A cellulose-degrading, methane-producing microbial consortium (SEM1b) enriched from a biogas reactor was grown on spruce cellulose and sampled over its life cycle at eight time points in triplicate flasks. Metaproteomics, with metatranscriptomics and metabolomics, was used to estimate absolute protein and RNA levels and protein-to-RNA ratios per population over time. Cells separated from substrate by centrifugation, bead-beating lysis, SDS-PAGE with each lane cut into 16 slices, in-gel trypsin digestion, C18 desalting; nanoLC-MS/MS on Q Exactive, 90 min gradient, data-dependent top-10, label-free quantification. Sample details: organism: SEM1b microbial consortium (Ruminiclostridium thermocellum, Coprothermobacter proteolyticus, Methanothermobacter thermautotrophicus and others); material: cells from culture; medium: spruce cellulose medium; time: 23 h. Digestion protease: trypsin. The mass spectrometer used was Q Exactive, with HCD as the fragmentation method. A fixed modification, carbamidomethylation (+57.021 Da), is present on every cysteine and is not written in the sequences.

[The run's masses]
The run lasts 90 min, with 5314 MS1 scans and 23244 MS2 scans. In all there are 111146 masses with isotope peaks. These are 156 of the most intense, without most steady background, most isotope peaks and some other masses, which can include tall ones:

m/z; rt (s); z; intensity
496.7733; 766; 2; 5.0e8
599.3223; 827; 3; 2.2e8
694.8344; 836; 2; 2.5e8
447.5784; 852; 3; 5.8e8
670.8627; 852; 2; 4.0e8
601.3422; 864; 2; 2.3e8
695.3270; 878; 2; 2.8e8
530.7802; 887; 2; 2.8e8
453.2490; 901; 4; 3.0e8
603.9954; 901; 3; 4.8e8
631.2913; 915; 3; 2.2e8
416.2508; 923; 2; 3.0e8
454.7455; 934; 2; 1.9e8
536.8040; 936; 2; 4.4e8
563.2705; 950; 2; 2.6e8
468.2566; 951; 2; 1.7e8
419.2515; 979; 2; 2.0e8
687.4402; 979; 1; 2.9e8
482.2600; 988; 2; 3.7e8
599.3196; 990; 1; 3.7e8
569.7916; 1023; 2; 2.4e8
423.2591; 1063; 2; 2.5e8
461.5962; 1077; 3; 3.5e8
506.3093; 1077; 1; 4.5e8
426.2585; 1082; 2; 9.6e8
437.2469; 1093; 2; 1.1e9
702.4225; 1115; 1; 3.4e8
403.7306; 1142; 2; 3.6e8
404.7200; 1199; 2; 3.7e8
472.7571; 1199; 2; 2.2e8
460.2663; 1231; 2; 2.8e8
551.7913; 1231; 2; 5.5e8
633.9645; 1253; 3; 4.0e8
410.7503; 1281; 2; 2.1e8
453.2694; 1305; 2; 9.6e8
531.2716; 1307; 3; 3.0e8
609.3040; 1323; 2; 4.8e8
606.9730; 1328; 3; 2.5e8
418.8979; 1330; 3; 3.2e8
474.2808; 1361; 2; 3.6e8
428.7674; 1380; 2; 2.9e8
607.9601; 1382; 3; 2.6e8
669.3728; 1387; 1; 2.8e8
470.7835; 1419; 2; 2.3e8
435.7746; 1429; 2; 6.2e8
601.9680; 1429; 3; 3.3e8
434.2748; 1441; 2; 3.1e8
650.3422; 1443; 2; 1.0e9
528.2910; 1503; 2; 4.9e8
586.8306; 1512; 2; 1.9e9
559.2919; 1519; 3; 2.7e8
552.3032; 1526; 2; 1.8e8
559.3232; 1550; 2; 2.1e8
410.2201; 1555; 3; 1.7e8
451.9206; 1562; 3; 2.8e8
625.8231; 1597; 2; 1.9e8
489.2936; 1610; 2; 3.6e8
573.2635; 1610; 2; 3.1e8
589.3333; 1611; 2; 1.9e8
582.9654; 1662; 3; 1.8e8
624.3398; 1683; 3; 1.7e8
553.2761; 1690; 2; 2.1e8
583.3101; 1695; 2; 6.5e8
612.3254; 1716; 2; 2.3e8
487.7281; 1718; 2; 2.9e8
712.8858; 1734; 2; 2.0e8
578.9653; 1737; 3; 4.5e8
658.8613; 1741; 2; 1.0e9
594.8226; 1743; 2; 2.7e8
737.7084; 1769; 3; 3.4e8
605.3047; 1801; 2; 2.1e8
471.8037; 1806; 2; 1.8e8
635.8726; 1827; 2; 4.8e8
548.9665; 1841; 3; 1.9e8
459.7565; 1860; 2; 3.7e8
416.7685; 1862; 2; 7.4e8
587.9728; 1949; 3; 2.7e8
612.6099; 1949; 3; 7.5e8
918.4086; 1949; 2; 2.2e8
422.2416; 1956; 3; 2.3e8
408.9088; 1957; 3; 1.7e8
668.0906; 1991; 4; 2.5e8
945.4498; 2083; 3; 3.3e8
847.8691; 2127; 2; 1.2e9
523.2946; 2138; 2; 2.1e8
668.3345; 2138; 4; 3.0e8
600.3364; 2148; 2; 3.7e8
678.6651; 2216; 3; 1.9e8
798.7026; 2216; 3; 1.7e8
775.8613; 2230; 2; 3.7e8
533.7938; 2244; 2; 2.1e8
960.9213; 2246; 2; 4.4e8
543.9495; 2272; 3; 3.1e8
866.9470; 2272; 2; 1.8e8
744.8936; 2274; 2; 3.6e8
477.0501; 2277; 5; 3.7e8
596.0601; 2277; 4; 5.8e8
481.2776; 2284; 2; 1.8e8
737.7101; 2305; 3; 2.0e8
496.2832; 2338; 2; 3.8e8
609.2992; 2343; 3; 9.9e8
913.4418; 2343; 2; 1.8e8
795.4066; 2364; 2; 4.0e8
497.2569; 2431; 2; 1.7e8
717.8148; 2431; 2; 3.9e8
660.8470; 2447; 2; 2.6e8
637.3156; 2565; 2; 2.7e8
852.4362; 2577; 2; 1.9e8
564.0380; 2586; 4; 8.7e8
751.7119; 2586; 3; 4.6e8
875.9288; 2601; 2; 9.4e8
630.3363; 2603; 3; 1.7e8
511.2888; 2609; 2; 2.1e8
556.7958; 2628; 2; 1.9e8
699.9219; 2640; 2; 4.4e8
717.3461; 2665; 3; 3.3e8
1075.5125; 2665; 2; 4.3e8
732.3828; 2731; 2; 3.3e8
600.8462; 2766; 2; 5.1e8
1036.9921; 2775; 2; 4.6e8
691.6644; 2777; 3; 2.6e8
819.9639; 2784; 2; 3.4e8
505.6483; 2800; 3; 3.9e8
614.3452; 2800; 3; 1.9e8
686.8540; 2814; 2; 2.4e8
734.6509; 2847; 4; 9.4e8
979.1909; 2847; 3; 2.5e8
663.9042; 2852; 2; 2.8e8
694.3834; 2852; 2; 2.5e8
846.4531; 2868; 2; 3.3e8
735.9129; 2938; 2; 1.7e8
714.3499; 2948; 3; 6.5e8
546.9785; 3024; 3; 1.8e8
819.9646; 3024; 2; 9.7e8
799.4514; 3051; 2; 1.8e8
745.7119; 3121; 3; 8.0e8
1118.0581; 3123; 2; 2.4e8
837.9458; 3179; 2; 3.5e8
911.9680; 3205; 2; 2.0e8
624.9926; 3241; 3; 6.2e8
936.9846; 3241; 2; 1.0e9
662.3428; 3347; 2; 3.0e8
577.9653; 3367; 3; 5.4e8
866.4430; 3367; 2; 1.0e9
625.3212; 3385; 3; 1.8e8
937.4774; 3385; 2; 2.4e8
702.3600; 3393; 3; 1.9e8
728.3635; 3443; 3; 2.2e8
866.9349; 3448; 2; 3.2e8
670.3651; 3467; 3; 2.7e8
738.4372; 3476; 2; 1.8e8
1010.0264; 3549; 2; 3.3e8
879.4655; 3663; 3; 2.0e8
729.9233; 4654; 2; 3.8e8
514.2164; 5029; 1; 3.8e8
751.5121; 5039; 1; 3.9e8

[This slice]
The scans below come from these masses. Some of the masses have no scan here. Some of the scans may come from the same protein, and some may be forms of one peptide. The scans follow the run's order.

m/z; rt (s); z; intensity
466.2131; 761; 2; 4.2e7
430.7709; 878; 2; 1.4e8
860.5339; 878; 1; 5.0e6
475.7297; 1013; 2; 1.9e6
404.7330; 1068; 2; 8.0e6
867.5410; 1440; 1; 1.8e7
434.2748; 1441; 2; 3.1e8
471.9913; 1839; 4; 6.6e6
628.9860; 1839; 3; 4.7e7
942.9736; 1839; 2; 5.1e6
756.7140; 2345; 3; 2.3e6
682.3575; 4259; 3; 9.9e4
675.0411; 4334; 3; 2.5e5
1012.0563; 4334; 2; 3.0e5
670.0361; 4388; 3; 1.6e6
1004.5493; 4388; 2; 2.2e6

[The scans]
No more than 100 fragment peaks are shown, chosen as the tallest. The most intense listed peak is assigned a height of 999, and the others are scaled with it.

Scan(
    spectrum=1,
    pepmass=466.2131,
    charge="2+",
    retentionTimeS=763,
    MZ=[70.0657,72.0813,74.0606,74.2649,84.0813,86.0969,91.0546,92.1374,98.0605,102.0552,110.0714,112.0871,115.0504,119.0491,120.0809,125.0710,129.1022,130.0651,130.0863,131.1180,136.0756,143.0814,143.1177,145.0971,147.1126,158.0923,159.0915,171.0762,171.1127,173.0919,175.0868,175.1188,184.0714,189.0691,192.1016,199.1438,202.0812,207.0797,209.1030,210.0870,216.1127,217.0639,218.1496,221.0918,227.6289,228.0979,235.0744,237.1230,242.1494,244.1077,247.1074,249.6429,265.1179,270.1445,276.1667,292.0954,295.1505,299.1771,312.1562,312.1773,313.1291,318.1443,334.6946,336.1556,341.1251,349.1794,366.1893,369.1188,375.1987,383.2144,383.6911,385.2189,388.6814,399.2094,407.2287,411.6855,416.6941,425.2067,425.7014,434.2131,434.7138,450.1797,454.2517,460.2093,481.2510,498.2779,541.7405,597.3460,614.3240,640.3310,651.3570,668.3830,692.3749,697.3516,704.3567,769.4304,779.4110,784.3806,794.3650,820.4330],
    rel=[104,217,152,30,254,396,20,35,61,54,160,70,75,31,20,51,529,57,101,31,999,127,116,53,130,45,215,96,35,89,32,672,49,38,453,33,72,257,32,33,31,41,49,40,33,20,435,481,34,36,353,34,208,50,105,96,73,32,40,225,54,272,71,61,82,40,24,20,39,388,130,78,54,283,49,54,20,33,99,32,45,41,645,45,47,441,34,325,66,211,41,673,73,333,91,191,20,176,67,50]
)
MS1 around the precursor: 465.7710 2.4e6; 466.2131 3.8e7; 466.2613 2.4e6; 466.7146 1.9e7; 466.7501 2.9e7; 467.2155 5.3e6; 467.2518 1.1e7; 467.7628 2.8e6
Labelled peaks: 175.1188: y1; 312.1773: y2; 383.2144: y3; 454.2517: y4; 227.6289: y4++; 640.3310: y5; 697.3516: y6; 349.1794: y6++; 784.3806: y7; 235.0744: b2; 292.0954: b3; 158.0923: y1-NH3; 295.1505: y2-NH3; 366.1893: y3-NH3; 312.1562: y5-NH3++; 383.6911: y7-H2O++; 171.0762: b2-CH4SO; 217.0639: b2-H2O; 228.0979: b3-CH4SO; 207.0797: a2; 434.2131: precursor-CH4SO++; 110.0714: imm. H; 112.0871: imm. R-NH3; 159.0915: imm. W
Best match: M[+15.9949]SGWAAHR
Estimated confidence: near certain, 99%
Apparently also in the isolation window: YTAVVSHR (2+), giving 265.1179: b2; 336.1556: b3; 399.2094: y3; 498.2779: y4; 597.3460: y5; 668.3830: y6; 769.4304: y7

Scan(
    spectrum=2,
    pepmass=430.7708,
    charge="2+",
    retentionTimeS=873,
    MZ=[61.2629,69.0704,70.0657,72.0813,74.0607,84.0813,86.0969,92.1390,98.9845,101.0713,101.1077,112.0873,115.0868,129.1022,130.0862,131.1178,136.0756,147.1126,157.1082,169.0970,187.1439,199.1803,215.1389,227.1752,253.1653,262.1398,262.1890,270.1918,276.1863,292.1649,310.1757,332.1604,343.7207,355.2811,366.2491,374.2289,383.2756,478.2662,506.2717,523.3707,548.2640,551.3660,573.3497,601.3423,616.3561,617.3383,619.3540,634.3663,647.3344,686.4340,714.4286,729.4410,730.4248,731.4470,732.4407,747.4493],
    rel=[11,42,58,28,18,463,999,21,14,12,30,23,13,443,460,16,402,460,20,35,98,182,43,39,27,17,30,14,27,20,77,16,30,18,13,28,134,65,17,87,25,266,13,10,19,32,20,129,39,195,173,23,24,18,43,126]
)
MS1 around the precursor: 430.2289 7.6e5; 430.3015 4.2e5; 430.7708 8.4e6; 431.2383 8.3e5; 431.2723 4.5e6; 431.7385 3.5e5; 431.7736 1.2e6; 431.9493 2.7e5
Labelled peaks: 147.1126: y1; 310.1757: y2; 478.2662: y4; 634.3663: y5; 747.4493: y6; 374.2289: y6++; 227.1752: b2; 383.2756: b3; 551.3660: b5; 276.1863: b5++; 714.4286: b6; 129.1022: y1-H2O; 130.0862: y1-NH3; 292.1649: y2-H2O; 617.3383: y5-NH3; 730.4248: y6-NH3; 366.2491: b3-NH3; 199.1803: a2; 355.2811: a3; 523.3707: a5; 686.4340: a6; 169.0970: int. PA; 270.1918: int. IR; 332.1604: int. PAY; 70.0657: imm. P; 84.0813: imm. K-NH3; 86.0969: imm. L/I; 101.1077: imm. K; 112.0873: imm. R-NH3; 136.0756: imm. Y
Best match: IIRPAYK
Estimated confidence: near certain, 99%

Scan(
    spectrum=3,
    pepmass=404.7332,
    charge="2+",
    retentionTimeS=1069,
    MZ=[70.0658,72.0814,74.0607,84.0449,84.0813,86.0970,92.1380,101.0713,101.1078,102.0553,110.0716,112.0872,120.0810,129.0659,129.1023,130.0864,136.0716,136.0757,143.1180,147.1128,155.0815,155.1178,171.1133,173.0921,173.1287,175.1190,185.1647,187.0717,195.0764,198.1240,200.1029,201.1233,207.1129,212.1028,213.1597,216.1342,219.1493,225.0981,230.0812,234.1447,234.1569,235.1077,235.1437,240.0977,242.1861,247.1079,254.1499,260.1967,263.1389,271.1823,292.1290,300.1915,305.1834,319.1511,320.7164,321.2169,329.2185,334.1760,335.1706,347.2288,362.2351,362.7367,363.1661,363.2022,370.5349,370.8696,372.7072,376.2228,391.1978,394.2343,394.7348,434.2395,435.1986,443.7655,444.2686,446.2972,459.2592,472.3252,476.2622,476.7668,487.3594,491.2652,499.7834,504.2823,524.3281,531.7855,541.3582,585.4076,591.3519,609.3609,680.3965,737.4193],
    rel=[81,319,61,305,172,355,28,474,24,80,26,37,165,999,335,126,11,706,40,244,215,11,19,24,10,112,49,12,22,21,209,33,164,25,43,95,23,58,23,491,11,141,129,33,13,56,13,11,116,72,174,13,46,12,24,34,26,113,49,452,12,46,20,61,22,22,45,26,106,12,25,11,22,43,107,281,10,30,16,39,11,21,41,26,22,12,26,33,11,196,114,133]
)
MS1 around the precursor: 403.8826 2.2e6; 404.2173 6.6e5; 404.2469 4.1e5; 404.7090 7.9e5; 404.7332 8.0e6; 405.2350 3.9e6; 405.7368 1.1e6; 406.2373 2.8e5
Labelled peaks: -
Best match: not identified

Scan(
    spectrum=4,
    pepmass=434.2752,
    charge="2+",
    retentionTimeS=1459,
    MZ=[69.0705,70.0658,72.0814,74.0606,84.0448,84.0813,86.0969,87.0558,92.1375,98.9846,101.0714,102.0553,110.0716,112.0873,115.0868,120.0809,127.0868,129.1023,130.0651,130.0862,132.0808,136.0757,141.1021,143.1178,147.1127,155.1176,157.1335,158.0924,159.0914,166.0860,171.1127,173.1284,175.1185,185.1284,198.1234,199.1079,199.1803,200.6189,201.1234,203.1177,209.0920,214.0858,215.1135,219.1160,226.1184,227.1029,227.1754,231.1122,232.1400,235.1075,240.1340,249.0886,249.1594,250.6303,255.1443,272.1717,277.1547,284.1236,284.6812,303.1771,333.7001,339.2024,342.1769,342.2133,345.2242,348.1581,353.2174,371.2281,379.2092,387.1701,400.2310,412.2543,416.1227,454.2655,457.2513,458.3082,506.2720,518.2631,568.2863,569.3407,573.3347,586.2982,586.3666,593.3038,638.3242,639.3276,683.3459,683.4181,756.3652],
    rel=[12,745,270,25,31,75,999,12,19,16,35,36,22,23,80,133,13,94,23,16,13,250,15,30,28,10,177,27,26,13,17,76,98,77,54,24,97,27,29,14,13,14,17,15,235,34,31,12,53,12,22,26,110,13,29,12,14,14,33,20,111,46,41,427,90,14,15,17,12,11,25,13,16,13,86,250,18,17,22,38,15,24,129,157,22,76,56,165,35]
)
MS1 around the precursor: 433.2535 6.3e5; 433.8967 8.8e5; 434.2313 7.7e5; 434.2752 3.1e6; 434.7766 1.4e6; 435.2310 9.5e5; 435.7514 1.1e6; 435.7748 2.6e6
Labelled peaks: 175.1185: y1; 232.1400: y2; 345.2242: y3; 458.3082: y4; 586.3666: y5; 683.4181: y6; 342.2133: y6++; 185.1284: b2; 158.0924: y1-NH3; 215.1135: y2-NH3; 569.3407: y5-NH3; 333.7001: y6-NH3++; 157.1335: a2; 143.1178: int. IG-CO; 171.1127: int. IG; 198.1234: int. PQ-CO; 199.1803: int. II-CO; 226.1184: int. PQ; 227.1754: int. II; 339.2024: int. PQI; 412.2543: int. QIIG; 70.0658: imm. P; 84.0448: imm. Q-NH3; 86.0969: imm. L/I; 101.0714: imm. Q; 112.0873: imm. R-NH3
Best match: LAPQIIGR
Estimated confidence: near certain, 99%

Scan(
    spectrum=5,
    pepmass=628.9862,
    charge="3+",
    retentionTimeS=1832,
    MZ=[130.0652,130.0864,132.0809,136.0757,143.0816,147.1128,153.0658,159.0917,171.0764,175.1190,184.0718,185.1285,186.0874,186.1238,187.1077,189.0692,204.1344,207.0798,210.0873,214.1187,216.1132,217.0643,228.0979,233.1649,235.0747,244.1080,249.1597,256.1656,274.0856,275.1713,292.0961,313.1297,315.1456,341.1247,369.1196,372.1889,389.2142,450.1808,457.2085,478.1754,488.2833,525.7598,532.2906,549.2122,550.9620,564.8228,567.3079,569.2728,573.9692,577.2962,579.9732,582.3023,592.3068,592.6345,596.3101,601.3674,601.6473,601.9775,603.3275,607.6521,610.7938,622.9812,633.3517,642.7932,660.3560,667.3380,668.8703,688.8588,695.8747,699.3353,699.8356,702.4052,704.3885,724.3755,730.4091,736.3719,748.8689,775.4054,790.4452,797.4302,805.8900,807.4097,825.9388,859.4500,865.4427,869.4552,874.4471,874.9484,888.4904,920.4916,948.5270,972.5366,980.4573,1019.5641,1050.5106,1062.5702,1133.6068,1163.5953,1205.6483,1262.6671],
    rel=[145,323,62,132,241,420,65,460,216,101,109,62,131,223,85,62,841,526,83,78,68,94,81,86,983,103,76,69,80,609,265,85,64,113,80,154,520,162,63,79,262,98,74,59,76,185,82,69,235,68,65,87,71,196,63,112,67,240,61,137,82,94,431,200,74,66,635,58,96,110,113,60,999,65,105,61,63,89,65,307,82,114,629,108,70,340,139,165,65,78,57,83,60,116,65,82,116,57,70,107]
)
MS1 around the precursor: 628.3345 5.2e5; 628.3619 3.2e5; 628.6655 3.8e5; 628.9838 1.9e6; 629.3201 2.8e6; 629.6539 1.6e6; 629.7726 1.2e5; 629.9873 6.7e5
Relative to scan 1, the neutral mass is about 953.53 Da heavier. Recurring here: scan 1's b2 and b3. Shifted by that mass, divided by the ion's charge: that scan's y4++ to 704.3885 (y13++ here), y6++ to 825.9388 (y15++ here).
Labelled peaks: 147.1128: y1; 204.1344: y2; 275.1713: y3; 389.2142: y4; 488.2833: y5; 601.3674: y6; 730.4091: y7; 859.4500: y8; 972.5366: y9; 564.8228: y10++; 633.3517: y11++; 668.8703: y12++; 704.3885: y13++; 797.4302: y14++; 825.9388: y15++; 550.9620: y15+++; 869.4552: y16++; 579.9732: y16+++; 235.0747: b2; 292.0961: b3; 478.1754: b4; 549.2122: b5; 457.2085: b8++; 642.7932: b11++; 699.3353: b12++; 748.8689: b13++; 805.8900: b14++; 130.0864: y1-NH3; 186.1238: y2-H2O; 187.1077: y2-NH3; 372.1889: y4-NH3; 660.3560: y12-NH3++; 695.8747: y13-NH3++; 171.0764: b2-CH4SO; 217.0643: b2-H2O; 228.0979: b3-CH4SO; 274.0856: b3-H2O; 207.0798: a2; 450.1808: a4; 607.6521: precursor-CH4SO+++; 622.9812: precursor-H2O+++; 143.0816: int. AA; 186.0874: int. NA; 214.1187: int. VN; 216.1132: int. GW-CO; 244.1080: int. GW; 315.1456: int. GWA; 159.0917: imm. W; 699.8356: b12++ iso1
Best match: M[+15.9949]SGWAAHRIEEIVNAGK
Estimated confidence: near certain, 99%

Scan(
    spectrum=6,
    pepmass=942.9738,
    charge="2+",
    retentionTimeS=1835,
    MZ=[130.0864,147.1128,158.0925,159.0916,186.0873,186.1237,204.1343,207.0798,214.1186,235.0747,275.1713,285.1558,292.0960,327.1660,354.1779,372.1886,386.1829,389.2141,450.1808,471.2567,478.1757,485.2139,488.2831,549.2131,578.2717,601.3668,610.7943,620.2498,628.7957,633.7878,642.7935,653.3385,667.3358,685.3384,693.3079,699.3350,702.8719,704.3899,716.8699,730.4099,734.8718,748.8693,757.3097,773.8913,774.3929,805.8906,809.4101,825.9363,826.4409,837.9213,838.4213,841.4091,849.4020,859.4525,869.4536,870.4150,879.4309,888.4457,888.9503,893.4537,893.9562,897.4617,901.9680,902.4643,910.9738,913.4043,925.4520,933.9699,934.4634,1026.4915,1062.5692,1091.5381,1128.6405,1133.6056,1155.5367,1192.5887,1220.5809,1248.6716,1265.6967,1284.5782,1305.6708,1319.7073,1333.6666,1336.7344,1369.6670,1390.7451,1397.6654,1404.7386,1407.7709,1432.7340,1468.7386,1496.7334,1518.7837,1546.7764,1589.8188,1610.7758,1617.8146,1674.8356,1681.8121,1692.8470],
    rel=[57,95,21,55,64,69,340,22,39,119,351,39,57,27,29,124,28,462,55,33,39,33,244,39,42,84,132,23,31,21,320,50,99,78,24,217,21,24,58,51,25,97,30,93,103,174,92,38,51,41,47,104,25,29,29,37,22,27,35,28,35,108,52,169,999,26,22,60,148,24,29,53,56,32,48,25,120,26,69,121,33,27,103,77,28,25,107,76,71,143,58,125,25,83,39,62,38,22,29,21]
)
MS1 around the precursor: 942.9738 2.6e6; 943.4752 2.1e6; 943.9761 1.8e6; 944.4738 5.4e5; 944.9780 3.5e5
The same neutral mass as scan 5, in a different charge state and at about the same time. Shared peaks include that scan's y4, y5, y6, y7, y8, y13++, y15++ and y16++.
Labelled peaks: 147.1128: y1; 204.1343: y2; 275.1713: y3; 389.2141: y4; 488.2831: y5; 601.3668: y6; 730.4099: y7; 859.4525: y8; 1128.6405: y10; 1265.6967: y11; 1336.7344: y12; 1407.7709: y13; 704.3899: y13++; 825.9363: y15++; 869.4536: y16++; 235.0747: b2; 292.0960: b3; 478.1757: b4; 549.2131: b5; 620.2498: b6; 757.3097: b7; 913.4043: b8; 1026.4915: b9; 1155.5367: b10; 578.2717: b10++; 1284.5782: b11; 642.7935: b11++; 1397.6654: b12; 699.3350: b12++; 1496.7334: b13; 748.8693: b13++; 1610.7758: b14; 805.8906: b14++; 1681.8121: b15; 841.4091: b15++; 130.0864: y1-NH3; 186.1237: y2-H2O; 372.1886: y4-NH3; 471.2567: y5-NH3; 1248.6716: y11-NH3; 1319.7073: y12-NH3; 1390.7451: y13-NH3; 485.2139: b5-CH4SO; 693.3079: b7-CH4SO; 1091.5381: b10-CH4SO; 1220.5809: b11-CH4SO; 633.7878: b11-H2O++; 1333.6666: b12-CH4SO; 1432.7340: b13-CH4SO; 1546.7764: b14-CH4SO; 1617.8146: b15-CH4SO; 1674.8356: b16-CH4SO; 207.0798: a2; 450.1808: a4; 1369.6670: a12; 1468.7386: a13; 910.9738: precursor-CH4SO++; 933.9699: precursor-H2O++; 934.4634: precursor-NH3++; 158.0925: int. NA-CO; 186.0873: int. NA; 214.1186: int. VN; 285.1558: int. VNA; 386.1829: int. GWAA; 159.0916: imm. W; 826.4409: y15++ iso1
Best match: M[+15.9949]SGWAAHRIEEIVNAGK
Estimated confidence: near certain, 99%

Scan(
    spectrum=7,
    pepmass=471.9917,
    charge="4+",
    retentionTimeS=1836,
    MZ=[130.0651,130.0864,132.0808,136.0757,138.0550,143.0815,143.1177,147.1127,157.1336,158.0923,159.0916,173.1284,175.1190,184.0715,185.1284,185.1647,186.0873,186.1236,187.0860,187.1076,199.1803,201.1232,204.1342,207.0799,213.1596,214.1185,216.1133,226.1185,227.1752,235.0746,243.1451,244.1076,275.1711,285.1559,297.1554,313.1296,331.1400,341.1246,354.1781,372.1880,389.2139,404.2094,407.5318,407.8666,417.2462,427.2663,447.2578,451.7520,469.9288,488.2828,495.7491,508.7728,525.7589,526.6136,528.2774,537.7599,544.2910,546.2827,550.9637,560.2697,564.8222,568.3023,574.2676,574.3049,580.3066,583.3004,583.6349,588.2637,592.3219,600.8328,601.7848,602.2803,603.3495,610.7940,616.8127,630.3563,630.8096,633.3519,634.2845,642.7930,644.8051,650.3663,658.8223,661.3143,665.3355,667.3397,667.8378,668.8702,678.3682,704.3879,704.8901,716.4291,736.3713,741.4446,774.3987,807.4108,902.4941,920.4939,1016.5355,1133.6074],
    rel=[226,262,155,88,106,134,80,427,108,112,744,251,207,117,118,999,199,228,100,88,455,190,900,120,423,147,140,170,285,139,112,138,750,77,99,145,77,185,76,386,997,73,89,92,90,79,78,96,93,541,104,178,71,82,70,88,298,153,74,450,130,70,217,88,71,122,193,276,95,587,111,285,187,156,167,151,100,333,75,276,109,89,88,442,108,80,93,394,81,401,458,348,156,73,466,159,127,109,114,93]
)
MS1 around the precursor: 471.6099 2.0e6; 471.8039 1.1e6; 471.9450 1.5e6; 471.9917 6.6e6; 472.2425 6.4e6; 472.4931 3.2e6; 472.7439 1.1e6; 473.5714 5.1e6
The same neutral mass as scan 5, at another charge and at about the same time. Recurring here: that scan's y3, y4, y5, y10++, y11++, y12++, y13++ and y15+++.
Labelled peaks: 147.1127: y1; 204.1342: y2; 275.1711: y3; 389.2139: y4; 488.2828: y5; 564.8222: y10++; 633.3519: y11++; 668.8702: y12++; 704.3879: y13++; 469.9288: y13+++; 550.9637: y15+++; 235.0746: b2; 642.7930: b11++; 130.0864: y1-NH3; 186.1236: y2-H2O; 187.1076: y2-NH3; 372.1880: y4-NH3; 634.2845: b11-NH3++; 207.0799: a2; 285.1559: int. VNA; 313.1296: int. SGW-H2O; 331.1400: int. SGW; 528.2774: int. RIEE; 159.0916: imm. W; 704.8901: y13++ iso1
Best match: M[+15.9949]SGWAAHRIEEIVNAGK
Estimated confidence: near certain, 99%

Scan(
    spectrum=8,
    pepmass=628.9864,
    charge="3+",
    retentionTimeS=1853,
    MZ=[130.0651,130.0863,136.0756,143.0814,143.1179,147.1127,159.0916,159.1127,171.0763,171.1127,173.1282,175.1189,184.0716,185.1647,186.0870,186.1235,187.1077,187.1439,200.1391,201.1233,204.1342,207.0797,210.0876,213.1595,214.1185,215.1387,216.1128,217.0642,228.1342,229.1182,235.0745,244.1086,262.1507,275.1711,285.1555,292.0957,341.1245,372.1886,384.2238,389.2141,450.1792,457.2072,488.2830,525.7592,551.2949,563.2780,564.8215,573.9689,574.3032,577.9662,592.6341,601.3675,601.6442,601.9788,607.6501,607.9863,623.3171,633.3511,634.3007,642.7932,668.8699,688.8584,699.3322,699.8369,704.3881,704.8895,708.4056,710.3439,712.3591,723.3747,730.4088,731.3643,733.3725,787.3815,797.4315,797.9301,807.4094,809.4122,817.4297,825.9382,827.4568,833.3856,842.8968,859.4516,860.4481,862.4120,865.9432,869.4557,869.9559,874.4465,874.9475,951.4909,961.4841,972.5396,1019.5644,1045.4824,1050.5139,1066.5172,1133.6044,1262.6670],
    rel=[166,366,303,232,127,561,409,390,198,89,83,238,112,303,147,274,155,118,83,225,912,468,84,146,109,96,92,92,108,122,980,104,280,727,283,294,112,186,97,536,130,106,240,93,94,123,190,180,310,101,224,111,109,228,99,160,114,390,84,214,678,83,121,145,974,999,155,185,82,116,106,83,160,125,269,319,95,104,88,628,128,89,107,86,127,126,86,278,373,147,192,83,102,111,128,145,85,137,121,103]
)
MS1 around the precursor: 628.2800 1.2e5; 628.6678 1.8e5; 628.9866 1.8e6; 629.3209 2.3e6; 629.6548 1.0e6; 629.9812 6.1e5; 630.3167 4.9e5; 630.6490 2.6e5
The same neutral mass as scan 7, in a different charge state and at about the same time. Shared peaks include scan 7's y2, y3, y4, y5, y10++, y11++, y12++ and y13++.
Labelled peaks: 147.1127: y1; 204.1342: y2; 275.1711: y3; 389.2141: y4; 488.2830: y5; 601.3675: y6; 730.4088: y7; 859.4516: y8; 972.5396: y9; 564.8215: y10++; 633.3511: y11++; 668.8699: y12++; 704.3881: y13++; 797.4315: y14++; 825.9382: y15++; 869.4557: y16++; 235.0745: b2; 292.0957: b3; 457.2072: b8++; 642.7932: b11++; 699.3322: b12++; 130.0863: y1-NH3; 186.1235: y2-H2O; 187.1077: y2-NH3; 372.1886: y4-NH3; 817.4297: y15-NH3++; 860.4481: y16-H2O++; 171.0763: b2-CH4SO; 217.0642: b2-H2O; 207.0797: a2; 607.6501: precursor-CH4SO+++; 143.0814: int. AA; 185.1647: int. IV-CO; 186.0870: int. NA; 213.1595: int. IV; 214.1185: int. VN; 216.1128: int. GW-CO; 244.1086: int. GW; 285.1555: int. VNA; 159.0916: imm. W; 607.9863: precursor-CH4SO+++ iso1; 699.8369: b12++ iso1; 704.8895: y13++ iso1; 797.9301: y14++ iso1; 869.9559: y16++ iso1
Best match: M[+15.9949]SGWAAHRIEEIVNAGK
Estimated confidence: near certain, 99%

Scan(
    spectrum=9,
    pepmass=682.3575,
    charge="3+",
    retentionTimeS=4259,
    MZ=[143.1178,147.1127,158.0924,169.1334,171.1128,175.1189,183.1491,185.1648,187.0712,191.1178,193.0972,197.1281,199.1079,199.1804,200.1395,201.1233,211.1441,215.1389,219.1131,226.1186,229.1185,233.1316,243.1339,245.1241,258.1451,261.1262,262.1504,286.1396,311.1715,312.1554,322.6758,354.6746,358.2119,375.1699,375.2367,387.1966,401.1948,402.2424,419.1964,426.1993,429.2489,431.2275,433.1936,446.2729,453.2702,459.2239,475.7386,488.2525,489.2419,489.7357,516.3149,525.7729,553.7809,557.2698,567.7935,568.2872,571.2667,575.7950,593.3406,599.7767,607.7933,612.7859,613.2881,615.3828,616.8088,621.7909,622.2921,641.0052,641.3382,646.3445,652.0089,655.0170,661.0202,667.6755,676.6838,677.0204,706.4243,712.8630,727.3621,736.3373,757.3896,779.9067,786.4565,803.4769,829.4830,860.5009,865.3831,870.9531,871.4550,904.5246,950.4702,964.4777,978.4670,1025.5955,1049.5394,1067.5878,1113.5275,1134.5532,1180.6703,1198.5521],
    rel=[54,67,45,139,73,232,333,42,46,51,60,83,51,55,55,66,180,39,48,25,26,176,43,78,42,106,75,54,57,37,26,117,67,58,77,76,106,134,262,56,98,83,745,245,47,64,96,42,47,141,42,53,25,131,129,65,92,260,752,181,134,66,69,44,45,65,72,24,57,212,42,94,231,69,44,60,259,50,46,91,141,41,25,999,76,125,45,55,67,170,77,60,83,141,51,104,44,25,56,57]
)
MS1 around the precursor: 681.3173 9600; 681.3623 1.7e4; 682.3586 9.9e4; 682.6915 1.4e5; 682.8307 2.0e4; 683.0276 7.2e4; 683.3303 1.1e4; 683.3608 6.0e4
Labelled peaks: 175.1189: y1; 262.1504: y2; 375.2367: y3; 446.2729: y4; 593.3406: y5; 706.4243: y6; 803.4769: y7; 402.2424: y7++; 904.5246: y8; 1067.5878: y9; 1180.6703: y10; 261.1262: b2; 375.1699: b3; 488.2525: b4; 865.3831: b7; 978.4670: b8; 158.0924: y1-NH3; 245.1241: y2-NH3; 358.2119: y3-NH3; 429.2489: y4-NH3; 786.4565: y7-NH3; 197.1281: b2-CH4SO; 311.1715: b3-CH4SO; 233.1316: a2; 661.0202: precursor-CH4SO+++; 676.6838: precursor-NH3+++; 677.0204: precursor-NH3+++ iso1
Best match: M[+15.9949]LNLPLELYTPIFAISR, carrying a potassium ion in place of a proton (+37.956 Da) at an undetermined site
Estimated confidence: very likely, 90%

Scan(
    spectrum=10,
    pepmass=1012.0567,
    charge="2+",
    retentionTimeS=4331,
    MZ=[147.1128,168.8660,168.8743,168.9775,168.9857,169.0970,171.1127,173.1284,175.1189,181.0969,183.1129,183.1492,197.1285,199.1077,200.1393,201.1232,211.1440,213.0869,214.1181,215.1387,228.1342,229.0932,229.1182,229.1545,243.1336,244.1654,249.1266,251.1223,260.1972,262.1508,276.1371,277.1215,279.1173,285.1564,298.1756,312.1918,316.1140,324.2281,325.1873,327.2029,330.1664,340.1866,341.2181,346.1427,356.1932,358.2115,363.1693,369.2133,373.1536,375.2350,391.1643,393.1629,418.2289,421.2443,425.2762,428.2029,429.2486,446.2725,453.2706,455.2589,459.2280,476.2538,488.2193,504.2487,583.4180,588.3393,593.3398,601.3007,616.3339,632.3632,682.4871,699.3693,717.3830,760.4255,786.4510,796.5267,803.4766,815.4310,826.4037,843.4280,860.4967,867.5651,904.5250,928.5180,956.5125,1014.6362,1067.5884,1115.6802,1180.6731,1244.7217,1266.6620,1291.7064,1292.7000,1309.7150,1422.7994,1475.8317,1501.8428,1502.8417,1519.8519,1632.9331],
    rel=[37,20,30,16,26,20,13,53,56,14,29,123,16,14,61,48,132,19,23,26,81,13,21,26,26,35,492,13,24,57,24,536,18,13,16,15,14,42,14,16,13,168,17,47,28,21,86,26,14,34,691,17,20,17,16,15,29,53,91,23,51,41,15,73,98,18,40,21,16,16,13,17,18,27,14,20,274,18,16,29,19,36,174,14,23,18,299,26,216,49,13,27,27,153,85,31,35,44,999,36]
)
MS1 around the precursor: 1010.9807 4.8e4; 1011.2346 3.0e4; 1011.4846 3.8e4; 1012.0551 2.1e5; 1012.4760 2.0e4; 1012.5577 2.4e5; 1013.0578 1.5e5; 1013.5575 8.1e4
Relative to scan 9, this peptide measures about 21.95 Da lighter. Recurring here: that scan's y2, y3, y4, y5, y7, y8, y9 and y10. Moved by the same mass: that scan's b7 to 843.4280, b8 to 956.5125.
Labelled peaks: 175.1189: y1; 262.1508: y2; 375.2350: y3; 446.2725: y4; 593.3398: y5; 803.4766: y7; 904.5250: y8; 1067.5884: y9; 1180.6731: y10; 1309.7150: y11; 1422.7994: y12; 1519.8519: y13; 760.4255: y13++; 1632.9331: y14; 277.1215: b2; 391.1643: b3; 504.2487: b4; 601.3007: b5; 843.4280: b7; 956.5125: b8; 358.2115: y3-NH3; 429.2486: y4-NH3; 786.4510: y7-NH3; 1291.7064: y11-H2O; 1292.7000: y11-NH3; 1501.8428: y13-H2O; 373.1536: b3-H2O; 826.4037: b7-NH3; 249.1266: a2; 363.1693: a3; 476.2538: a4; 815.4310: a7; 928.5180: a8; 171.1127: int. TP-CO; 173.1284: int. IS-CO; 181.0969: int. TP-H2O; 183.1129: int. IS-H2O; 183.1492: int. LP-CO; 199.1077: int. TP; 200.1393: int. LN-CO; 201.1232: int. IS; 211.1440: int. LP; 215.1387: int. LE-CO; 228.1342: int. LN; 243.1336: int. LE; 312.1918: int. TPI; 324.2281: int. LPL; 325.1873: int. NLP; 340.1866: int. PLE; 341.2181: int. LNL; 453.2706: int. LPLE; 616.3339: int. PLELY; 717.3830: int. PLELYT; 1502.8417: y13-H2O iso1
Best match: M[+31.9898]LNLPLELYTPIFAISR
Estimated confidence: very likely, 85%

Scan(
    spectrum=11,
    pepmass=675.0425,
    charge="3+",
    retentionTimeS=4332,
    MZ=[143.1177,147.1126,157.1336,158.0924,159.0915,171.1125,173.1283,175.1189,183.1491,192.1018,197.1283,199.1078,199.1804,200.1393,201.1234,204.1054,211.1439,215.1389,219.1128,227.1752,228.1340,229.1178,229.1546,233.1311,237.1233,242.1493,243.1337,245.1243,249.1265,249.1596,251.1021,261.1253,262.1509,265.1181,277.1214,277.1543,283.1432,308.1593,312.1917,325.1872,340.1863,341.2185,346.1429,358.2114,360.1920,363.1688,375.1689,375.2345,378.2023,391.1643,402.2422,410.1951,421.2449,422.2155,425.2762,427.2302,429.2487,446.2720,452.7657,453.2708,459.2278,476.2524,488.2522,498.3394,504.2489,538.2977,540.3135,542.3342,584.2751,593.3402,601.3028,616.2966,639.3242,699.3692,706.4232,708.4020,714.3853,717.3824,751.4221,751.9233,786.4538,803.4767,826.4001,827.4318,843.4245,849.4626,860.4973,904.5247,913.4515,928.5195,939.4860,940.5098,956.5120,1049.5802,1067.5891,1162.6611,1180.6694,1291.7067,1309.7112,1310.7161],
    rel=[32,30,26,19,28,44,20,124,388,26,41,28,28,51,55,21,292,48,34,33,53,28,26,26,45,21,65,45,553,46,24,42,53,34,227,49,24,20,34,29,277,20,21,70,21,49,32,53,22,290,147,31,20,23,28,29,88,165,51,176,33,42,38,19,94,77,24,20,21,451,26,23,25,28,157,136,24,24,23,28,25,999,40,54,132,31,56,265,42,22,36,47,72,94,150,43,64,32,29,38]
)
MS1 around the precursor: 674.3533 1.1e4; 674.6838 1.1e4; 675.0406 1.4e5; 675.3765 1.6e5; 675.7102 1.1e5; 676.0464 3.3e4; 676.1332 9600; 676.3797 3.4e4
Same neutral mass as scan 10, at another charge and at about the same time. The peaks in common include scan 10's y3, y4, y5, y7, y8, y9, y10 and y11.
Labelled peaks: 175.1189: y1; 262.1509: y2; 375.2345: y3; 446.2720: y4; 593.3402: y5; 706.4232: y6; 803.4767: y7; 402.2422: y7++; 904.5247: y8; 452.7657: y8++; 1067.5891: y9; 1180.6694: y10; 1309.7112: y11; 277.1214: b2; 391.1643: b3; 504.2489: b4; 601.3028: b5; 714.3853: b6; 843.4245: b7; 956.5120: b8; 158.0924: y1-NH3; 245.1243: y2-NH3; 358.2114: y3-NH3; 429.2487: y4-NH3; 786.4538: y7-NH3; 1049.5802: y9-H2O; 1162.6611: y10-H2O; 1291.7067: y11-H2O; 751.4221: y13-H2O++; 751.9233: y13-NH3++; 584.2751: b5-NH3; 826.4001: b7-NH3; 939.4860: b8-NH3; 249.1265: a2; 363.1688: a3; 476.2524: a4; 928.5195: a8; 171.1125: int. TP-CO; 173.1283: int. IS-CO; 183.1491: int. LP-CO; 199.1078: int. TP; 200.1393: int. LN-CO; 201.1234: int. IS; 211.1439: int. LP; 215.1389: int. LE-CO; 219.1128: int. FA; 228.1340: int. LN; 237.1233: int. YT-CO; 243.1337: int. LE; 249.1596: int. LY-CO; 265.1181: int. YT; 277.1543: int. LY; 312.1917: int. TPI; 325.1872: int. NLP; 340.1863: int. PLE; 341.2185: int. LNL; 360.1920: int. LYT-H2O; 378.2023: int. LYT; 453.2708: int. LPLE; 542.3342: int. PIFAI; 717.3824: int. PLELYT; 1310.7161: y11 iso1
Best match: M[+31.9898]LNLPLELYTPIFAISR
Estimated confidence: very likely, 85%

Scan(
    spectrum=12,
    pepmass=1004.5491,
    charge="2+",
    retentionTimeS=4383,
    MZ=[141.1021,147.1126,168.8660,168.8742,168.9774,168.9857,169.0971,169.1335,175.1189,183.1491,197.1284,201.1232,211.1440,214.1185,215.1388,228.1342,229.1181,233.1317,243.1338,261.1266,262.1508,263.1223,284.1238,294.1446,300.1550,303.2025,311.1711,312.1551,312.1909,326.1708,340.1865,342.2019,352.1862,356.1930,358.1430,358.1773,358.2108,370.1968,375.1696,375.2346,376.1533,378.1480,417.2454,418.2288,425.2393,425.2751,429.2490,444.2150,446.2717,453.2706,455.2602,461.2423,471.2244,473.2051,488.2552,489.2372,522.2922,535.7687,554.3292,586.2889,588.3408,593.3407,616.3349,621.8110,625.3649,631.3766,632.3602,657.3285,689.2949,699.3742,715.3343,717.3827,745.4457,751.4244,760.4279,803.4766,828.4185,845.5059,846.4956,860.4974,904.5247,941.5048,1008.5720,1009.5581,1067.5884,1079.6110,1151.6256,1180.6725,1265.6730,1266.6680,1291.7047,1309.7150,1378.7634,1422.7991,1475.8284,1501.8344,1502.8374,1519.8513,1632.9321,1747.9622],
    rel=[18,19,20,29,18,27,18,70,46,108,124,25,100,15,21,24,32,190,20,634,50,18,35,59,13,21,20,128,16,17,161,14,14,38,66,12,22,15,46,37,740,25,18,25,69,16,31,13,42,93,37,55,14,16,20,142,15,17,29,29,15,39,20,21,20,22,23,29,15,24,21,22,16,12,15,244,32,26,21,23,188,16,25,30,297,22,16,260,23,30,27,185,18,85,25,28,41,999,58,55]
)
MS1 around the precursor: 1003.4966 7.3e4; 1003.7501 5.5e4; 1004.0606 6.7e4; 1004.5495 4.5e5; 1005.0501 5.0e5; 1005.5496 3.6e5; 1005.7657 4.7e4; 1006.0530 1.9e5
Compared with scan 9, this peptide measures about 36.97 Da lighter. Shared peaks include scan 9's y2, y3, y4, y5, y7, y8, y9 and y10. Moved by the same mass: that scan's b7 to 828.4185, b8 to 941.5048.
Labelled peaks: 175.1189: y1; 262.1508: y2; 375.2346: y3; 446.2717: y4; 593.3407: y5; 803.4766: y7; 904.5247: y8; 1067.5884: y9; 1180.6725: y10; 1309.7150: y11; 1422.7991: y12; 1519.8513: y13; 760.4279: y13++; 1632.9321: y14; 1747.9622: y15; 261.1266: b2; 376.1533: b3; 489.2372: b4; 586.2889: b5; 699.3742: b6; 828.4185: b7; 941.5048: b8; 358.2108: y3-NH3; 429.2490: y4-NH3; 1291.7047: y11-H2O; 1501.8344: y13-H2O; 1502.8374: y13-NH3; 751.4244: y13-H2O++; 197.1284: b2-CH4SO; 312.1551: b3-CH4SO; 358.1430: b3-H2O; 425.2393: b4-CH4SO; 471.2244: b4-H2O; 522.2922: b5-CH4SO; 233.1317: a2; 461.2423: a4; 183.1491: int. LP-CO; 201.1232: int. IS; 211.1440: int. LP; 215.1388: int. LE-CO; 229.1181: int. LN[+0.9840]; 243.1338: int. LE; 312.1909: int. TPI; 326.1708: int. N[+0.9840]LP; 340.1865: int. PLE; 342.2019: int. LN[+0.9840]L; 453.2706: int. LPLE; 616.3349: int. PLELY; 717.3827: int. PLELYT
Best match: M[+15.9949]LN[+0.9840]LPLELYTPIFAISR
Estimated confidence: near certain, 99%

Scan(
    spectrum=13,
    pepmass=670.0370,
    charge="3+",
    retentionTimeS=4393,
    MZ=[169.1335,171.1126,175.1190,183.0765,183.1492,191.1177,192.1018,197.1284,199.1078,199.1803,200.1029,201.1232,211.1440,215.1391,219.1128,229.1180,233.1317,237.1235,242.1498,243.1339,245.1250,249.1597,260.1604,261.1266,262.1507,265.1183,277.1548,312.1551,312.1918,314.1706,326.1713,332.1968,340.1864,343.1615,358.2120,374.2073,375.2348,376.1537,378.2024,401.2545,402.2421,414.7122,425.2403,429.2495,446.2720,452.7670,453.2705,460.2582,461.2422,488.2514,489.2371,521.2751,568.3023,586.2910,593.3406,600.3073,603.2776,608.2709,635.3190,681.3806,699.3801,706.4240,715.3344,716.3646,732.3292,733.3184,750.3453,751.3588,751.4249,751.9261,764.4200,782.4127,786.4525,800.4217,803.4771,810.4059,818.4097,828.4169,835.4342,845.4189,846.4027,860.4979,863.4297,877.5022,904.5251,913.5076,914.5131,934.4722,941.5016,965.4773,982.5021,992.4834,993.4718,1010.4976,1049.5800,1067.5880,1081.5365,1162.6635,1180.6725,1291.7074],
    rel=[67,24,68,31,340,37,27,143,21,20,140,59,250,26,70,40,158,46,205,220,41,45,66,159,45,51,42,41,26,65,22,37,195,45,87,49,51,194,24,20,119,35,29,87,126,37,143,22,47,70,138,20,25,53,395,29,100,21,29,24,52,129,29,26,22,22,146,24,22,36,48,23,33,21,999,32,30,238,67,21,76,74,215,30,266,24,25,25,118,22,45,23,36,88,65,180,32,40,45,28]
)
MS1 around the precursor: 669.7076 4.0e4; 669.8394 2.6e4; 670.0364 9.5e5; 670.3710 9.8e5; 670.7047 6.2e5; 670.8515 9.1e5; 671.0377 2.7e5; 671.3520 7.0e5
Same neutral mass as scan 12, at another charge and at about the same time. Shared peaks include that scan's y2, y3, y4, y5, y7, y8, y9 and y10.
Labelled peaks: 175.1190: y1; 262.1507: y2; 375.2348: y3; 446.2720: y4; 593.3406: y5; 706.4240: y6; 803.4771: y7; 402.2421: y7++; 904.5251: y8; 452.7670: y8++; 1067.5880: y9; 1180.6725: y10; 261.1266: b2; 376.1537: b3; 489.2371: b4; 586.2910: b5; 699.3801: b6; 828.4169: b7; 941.5016: b8; 245.1250: y2-NH3; 358.2120: y3-NH3; 429.2495: y4-NH3; 786.4525: y7-NH3; 1049.5800: y9-H2O; 1162.6635: y10-H2O; 1291.7074: y11-H2O; 751.4249: y13-H2O++; 197.1284: b2-CH4SO; 312.1551: b3-CH4SO; 425.2403: b4-CH4SO; 764.4200: b7-CH4SO; 810.4059: b7-H2O; 877.5022: b8-CH4SO; 233.1317: a2; 461.2422: a4; 800.4217: a7; 913.5076: a8; 171.1126: int. TP-CO; 183.1492: int. LP-CO; 191.1177: int. FA-CO; 199.1078: int. TP; 201.1232: int. IS; 211.1440: int. LP; 215.1391: int. LE-CO; 219.1128: int. FA; 229.1180: int. LN[+0.9840]; 237.1235: int. YT-CO; 243.1339: int. LE; 249.1597: int. LY-CO; 265.1183: int. YT; 277.1548: int. LY; 312.1918: int. TPI; 326.1713: int. N[+0.9840]LP; 332.1968: int. IFA; 340.1864: int. PLE; 378.2024: int. LYT; 453.2705: int. LPLE; 751.9261: y13-H2O++ iso1; 914.5131: a8 iso1
Best match: M[+15.9949]LN[+0.9840]LPLELYTPIFAISR
Estimated confidence: near certain, 99%

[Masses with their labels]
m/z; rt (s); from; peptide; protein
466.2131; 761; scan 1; M[+15.9949]SGWAAHR; Citrate synthase (A3DJU4)
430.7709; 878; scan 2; IIRPAYK; Citrate synthase (A3DJU4)
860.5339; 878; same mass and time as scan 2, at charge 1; IIRPAYK; Citrate synthase (A3DJU4)
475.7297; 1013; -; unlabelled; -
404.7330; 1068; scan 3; unlabelled; -
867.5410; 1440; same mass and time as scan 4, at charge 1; LAPQIIGR; Citrate synthase (A3DJU4)
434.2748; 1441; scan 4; LAPQIIGR; Citrate synthase (A3DJU4)
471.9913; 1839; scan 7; M[+15.9949]SGWAAHRIEEIVNAGK; Citrate synthase (A3DJU4)
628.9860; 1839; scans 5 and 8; M[+15.9949]SGWAAHRIEEIVNAGK; Citrate synthase (A3DJU4)
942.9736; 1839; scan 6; M[+15.9949]SGWAAHRIEEIVNAGK; Citrate synthase (A3DJU4)
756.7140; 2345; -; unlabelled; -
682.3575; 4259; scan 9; M[+15.9949]LNLPLELYTPIFAISR with a potassium ion in place of a proton (+37.956 Da); the site is not settled; Citrate synthase (A3DJU4)
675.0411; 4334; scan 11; M[+31.9898]LNLPLELYTPIFAISR; Citrate synthase (A3DJU4)
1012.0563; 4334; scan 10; M[+31.9898]LNLPLELYTPIFAISR; Citrate synthase (A3DJU4)
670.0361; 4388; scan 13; M[+15.9949]LN[+0.9840]LPLELYTPIFAISR; Citrate synthase (A3DJU4)
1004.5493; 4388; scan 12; M[+15.9949]LN[+0.9840]LPLELYTPIFAISR; Citrate synthase (A3DJU4)

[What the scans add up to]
- Scans 1, 2, 4, 5, 6, 7, 8, 9, 10, 11, 12 and 13: 5 peptides of Citrate synthase (Cthe_3027, A3DJU4, Acetivibrio thermocellus). These scans cover residues 372-379 and 401-441 of its 456 residues.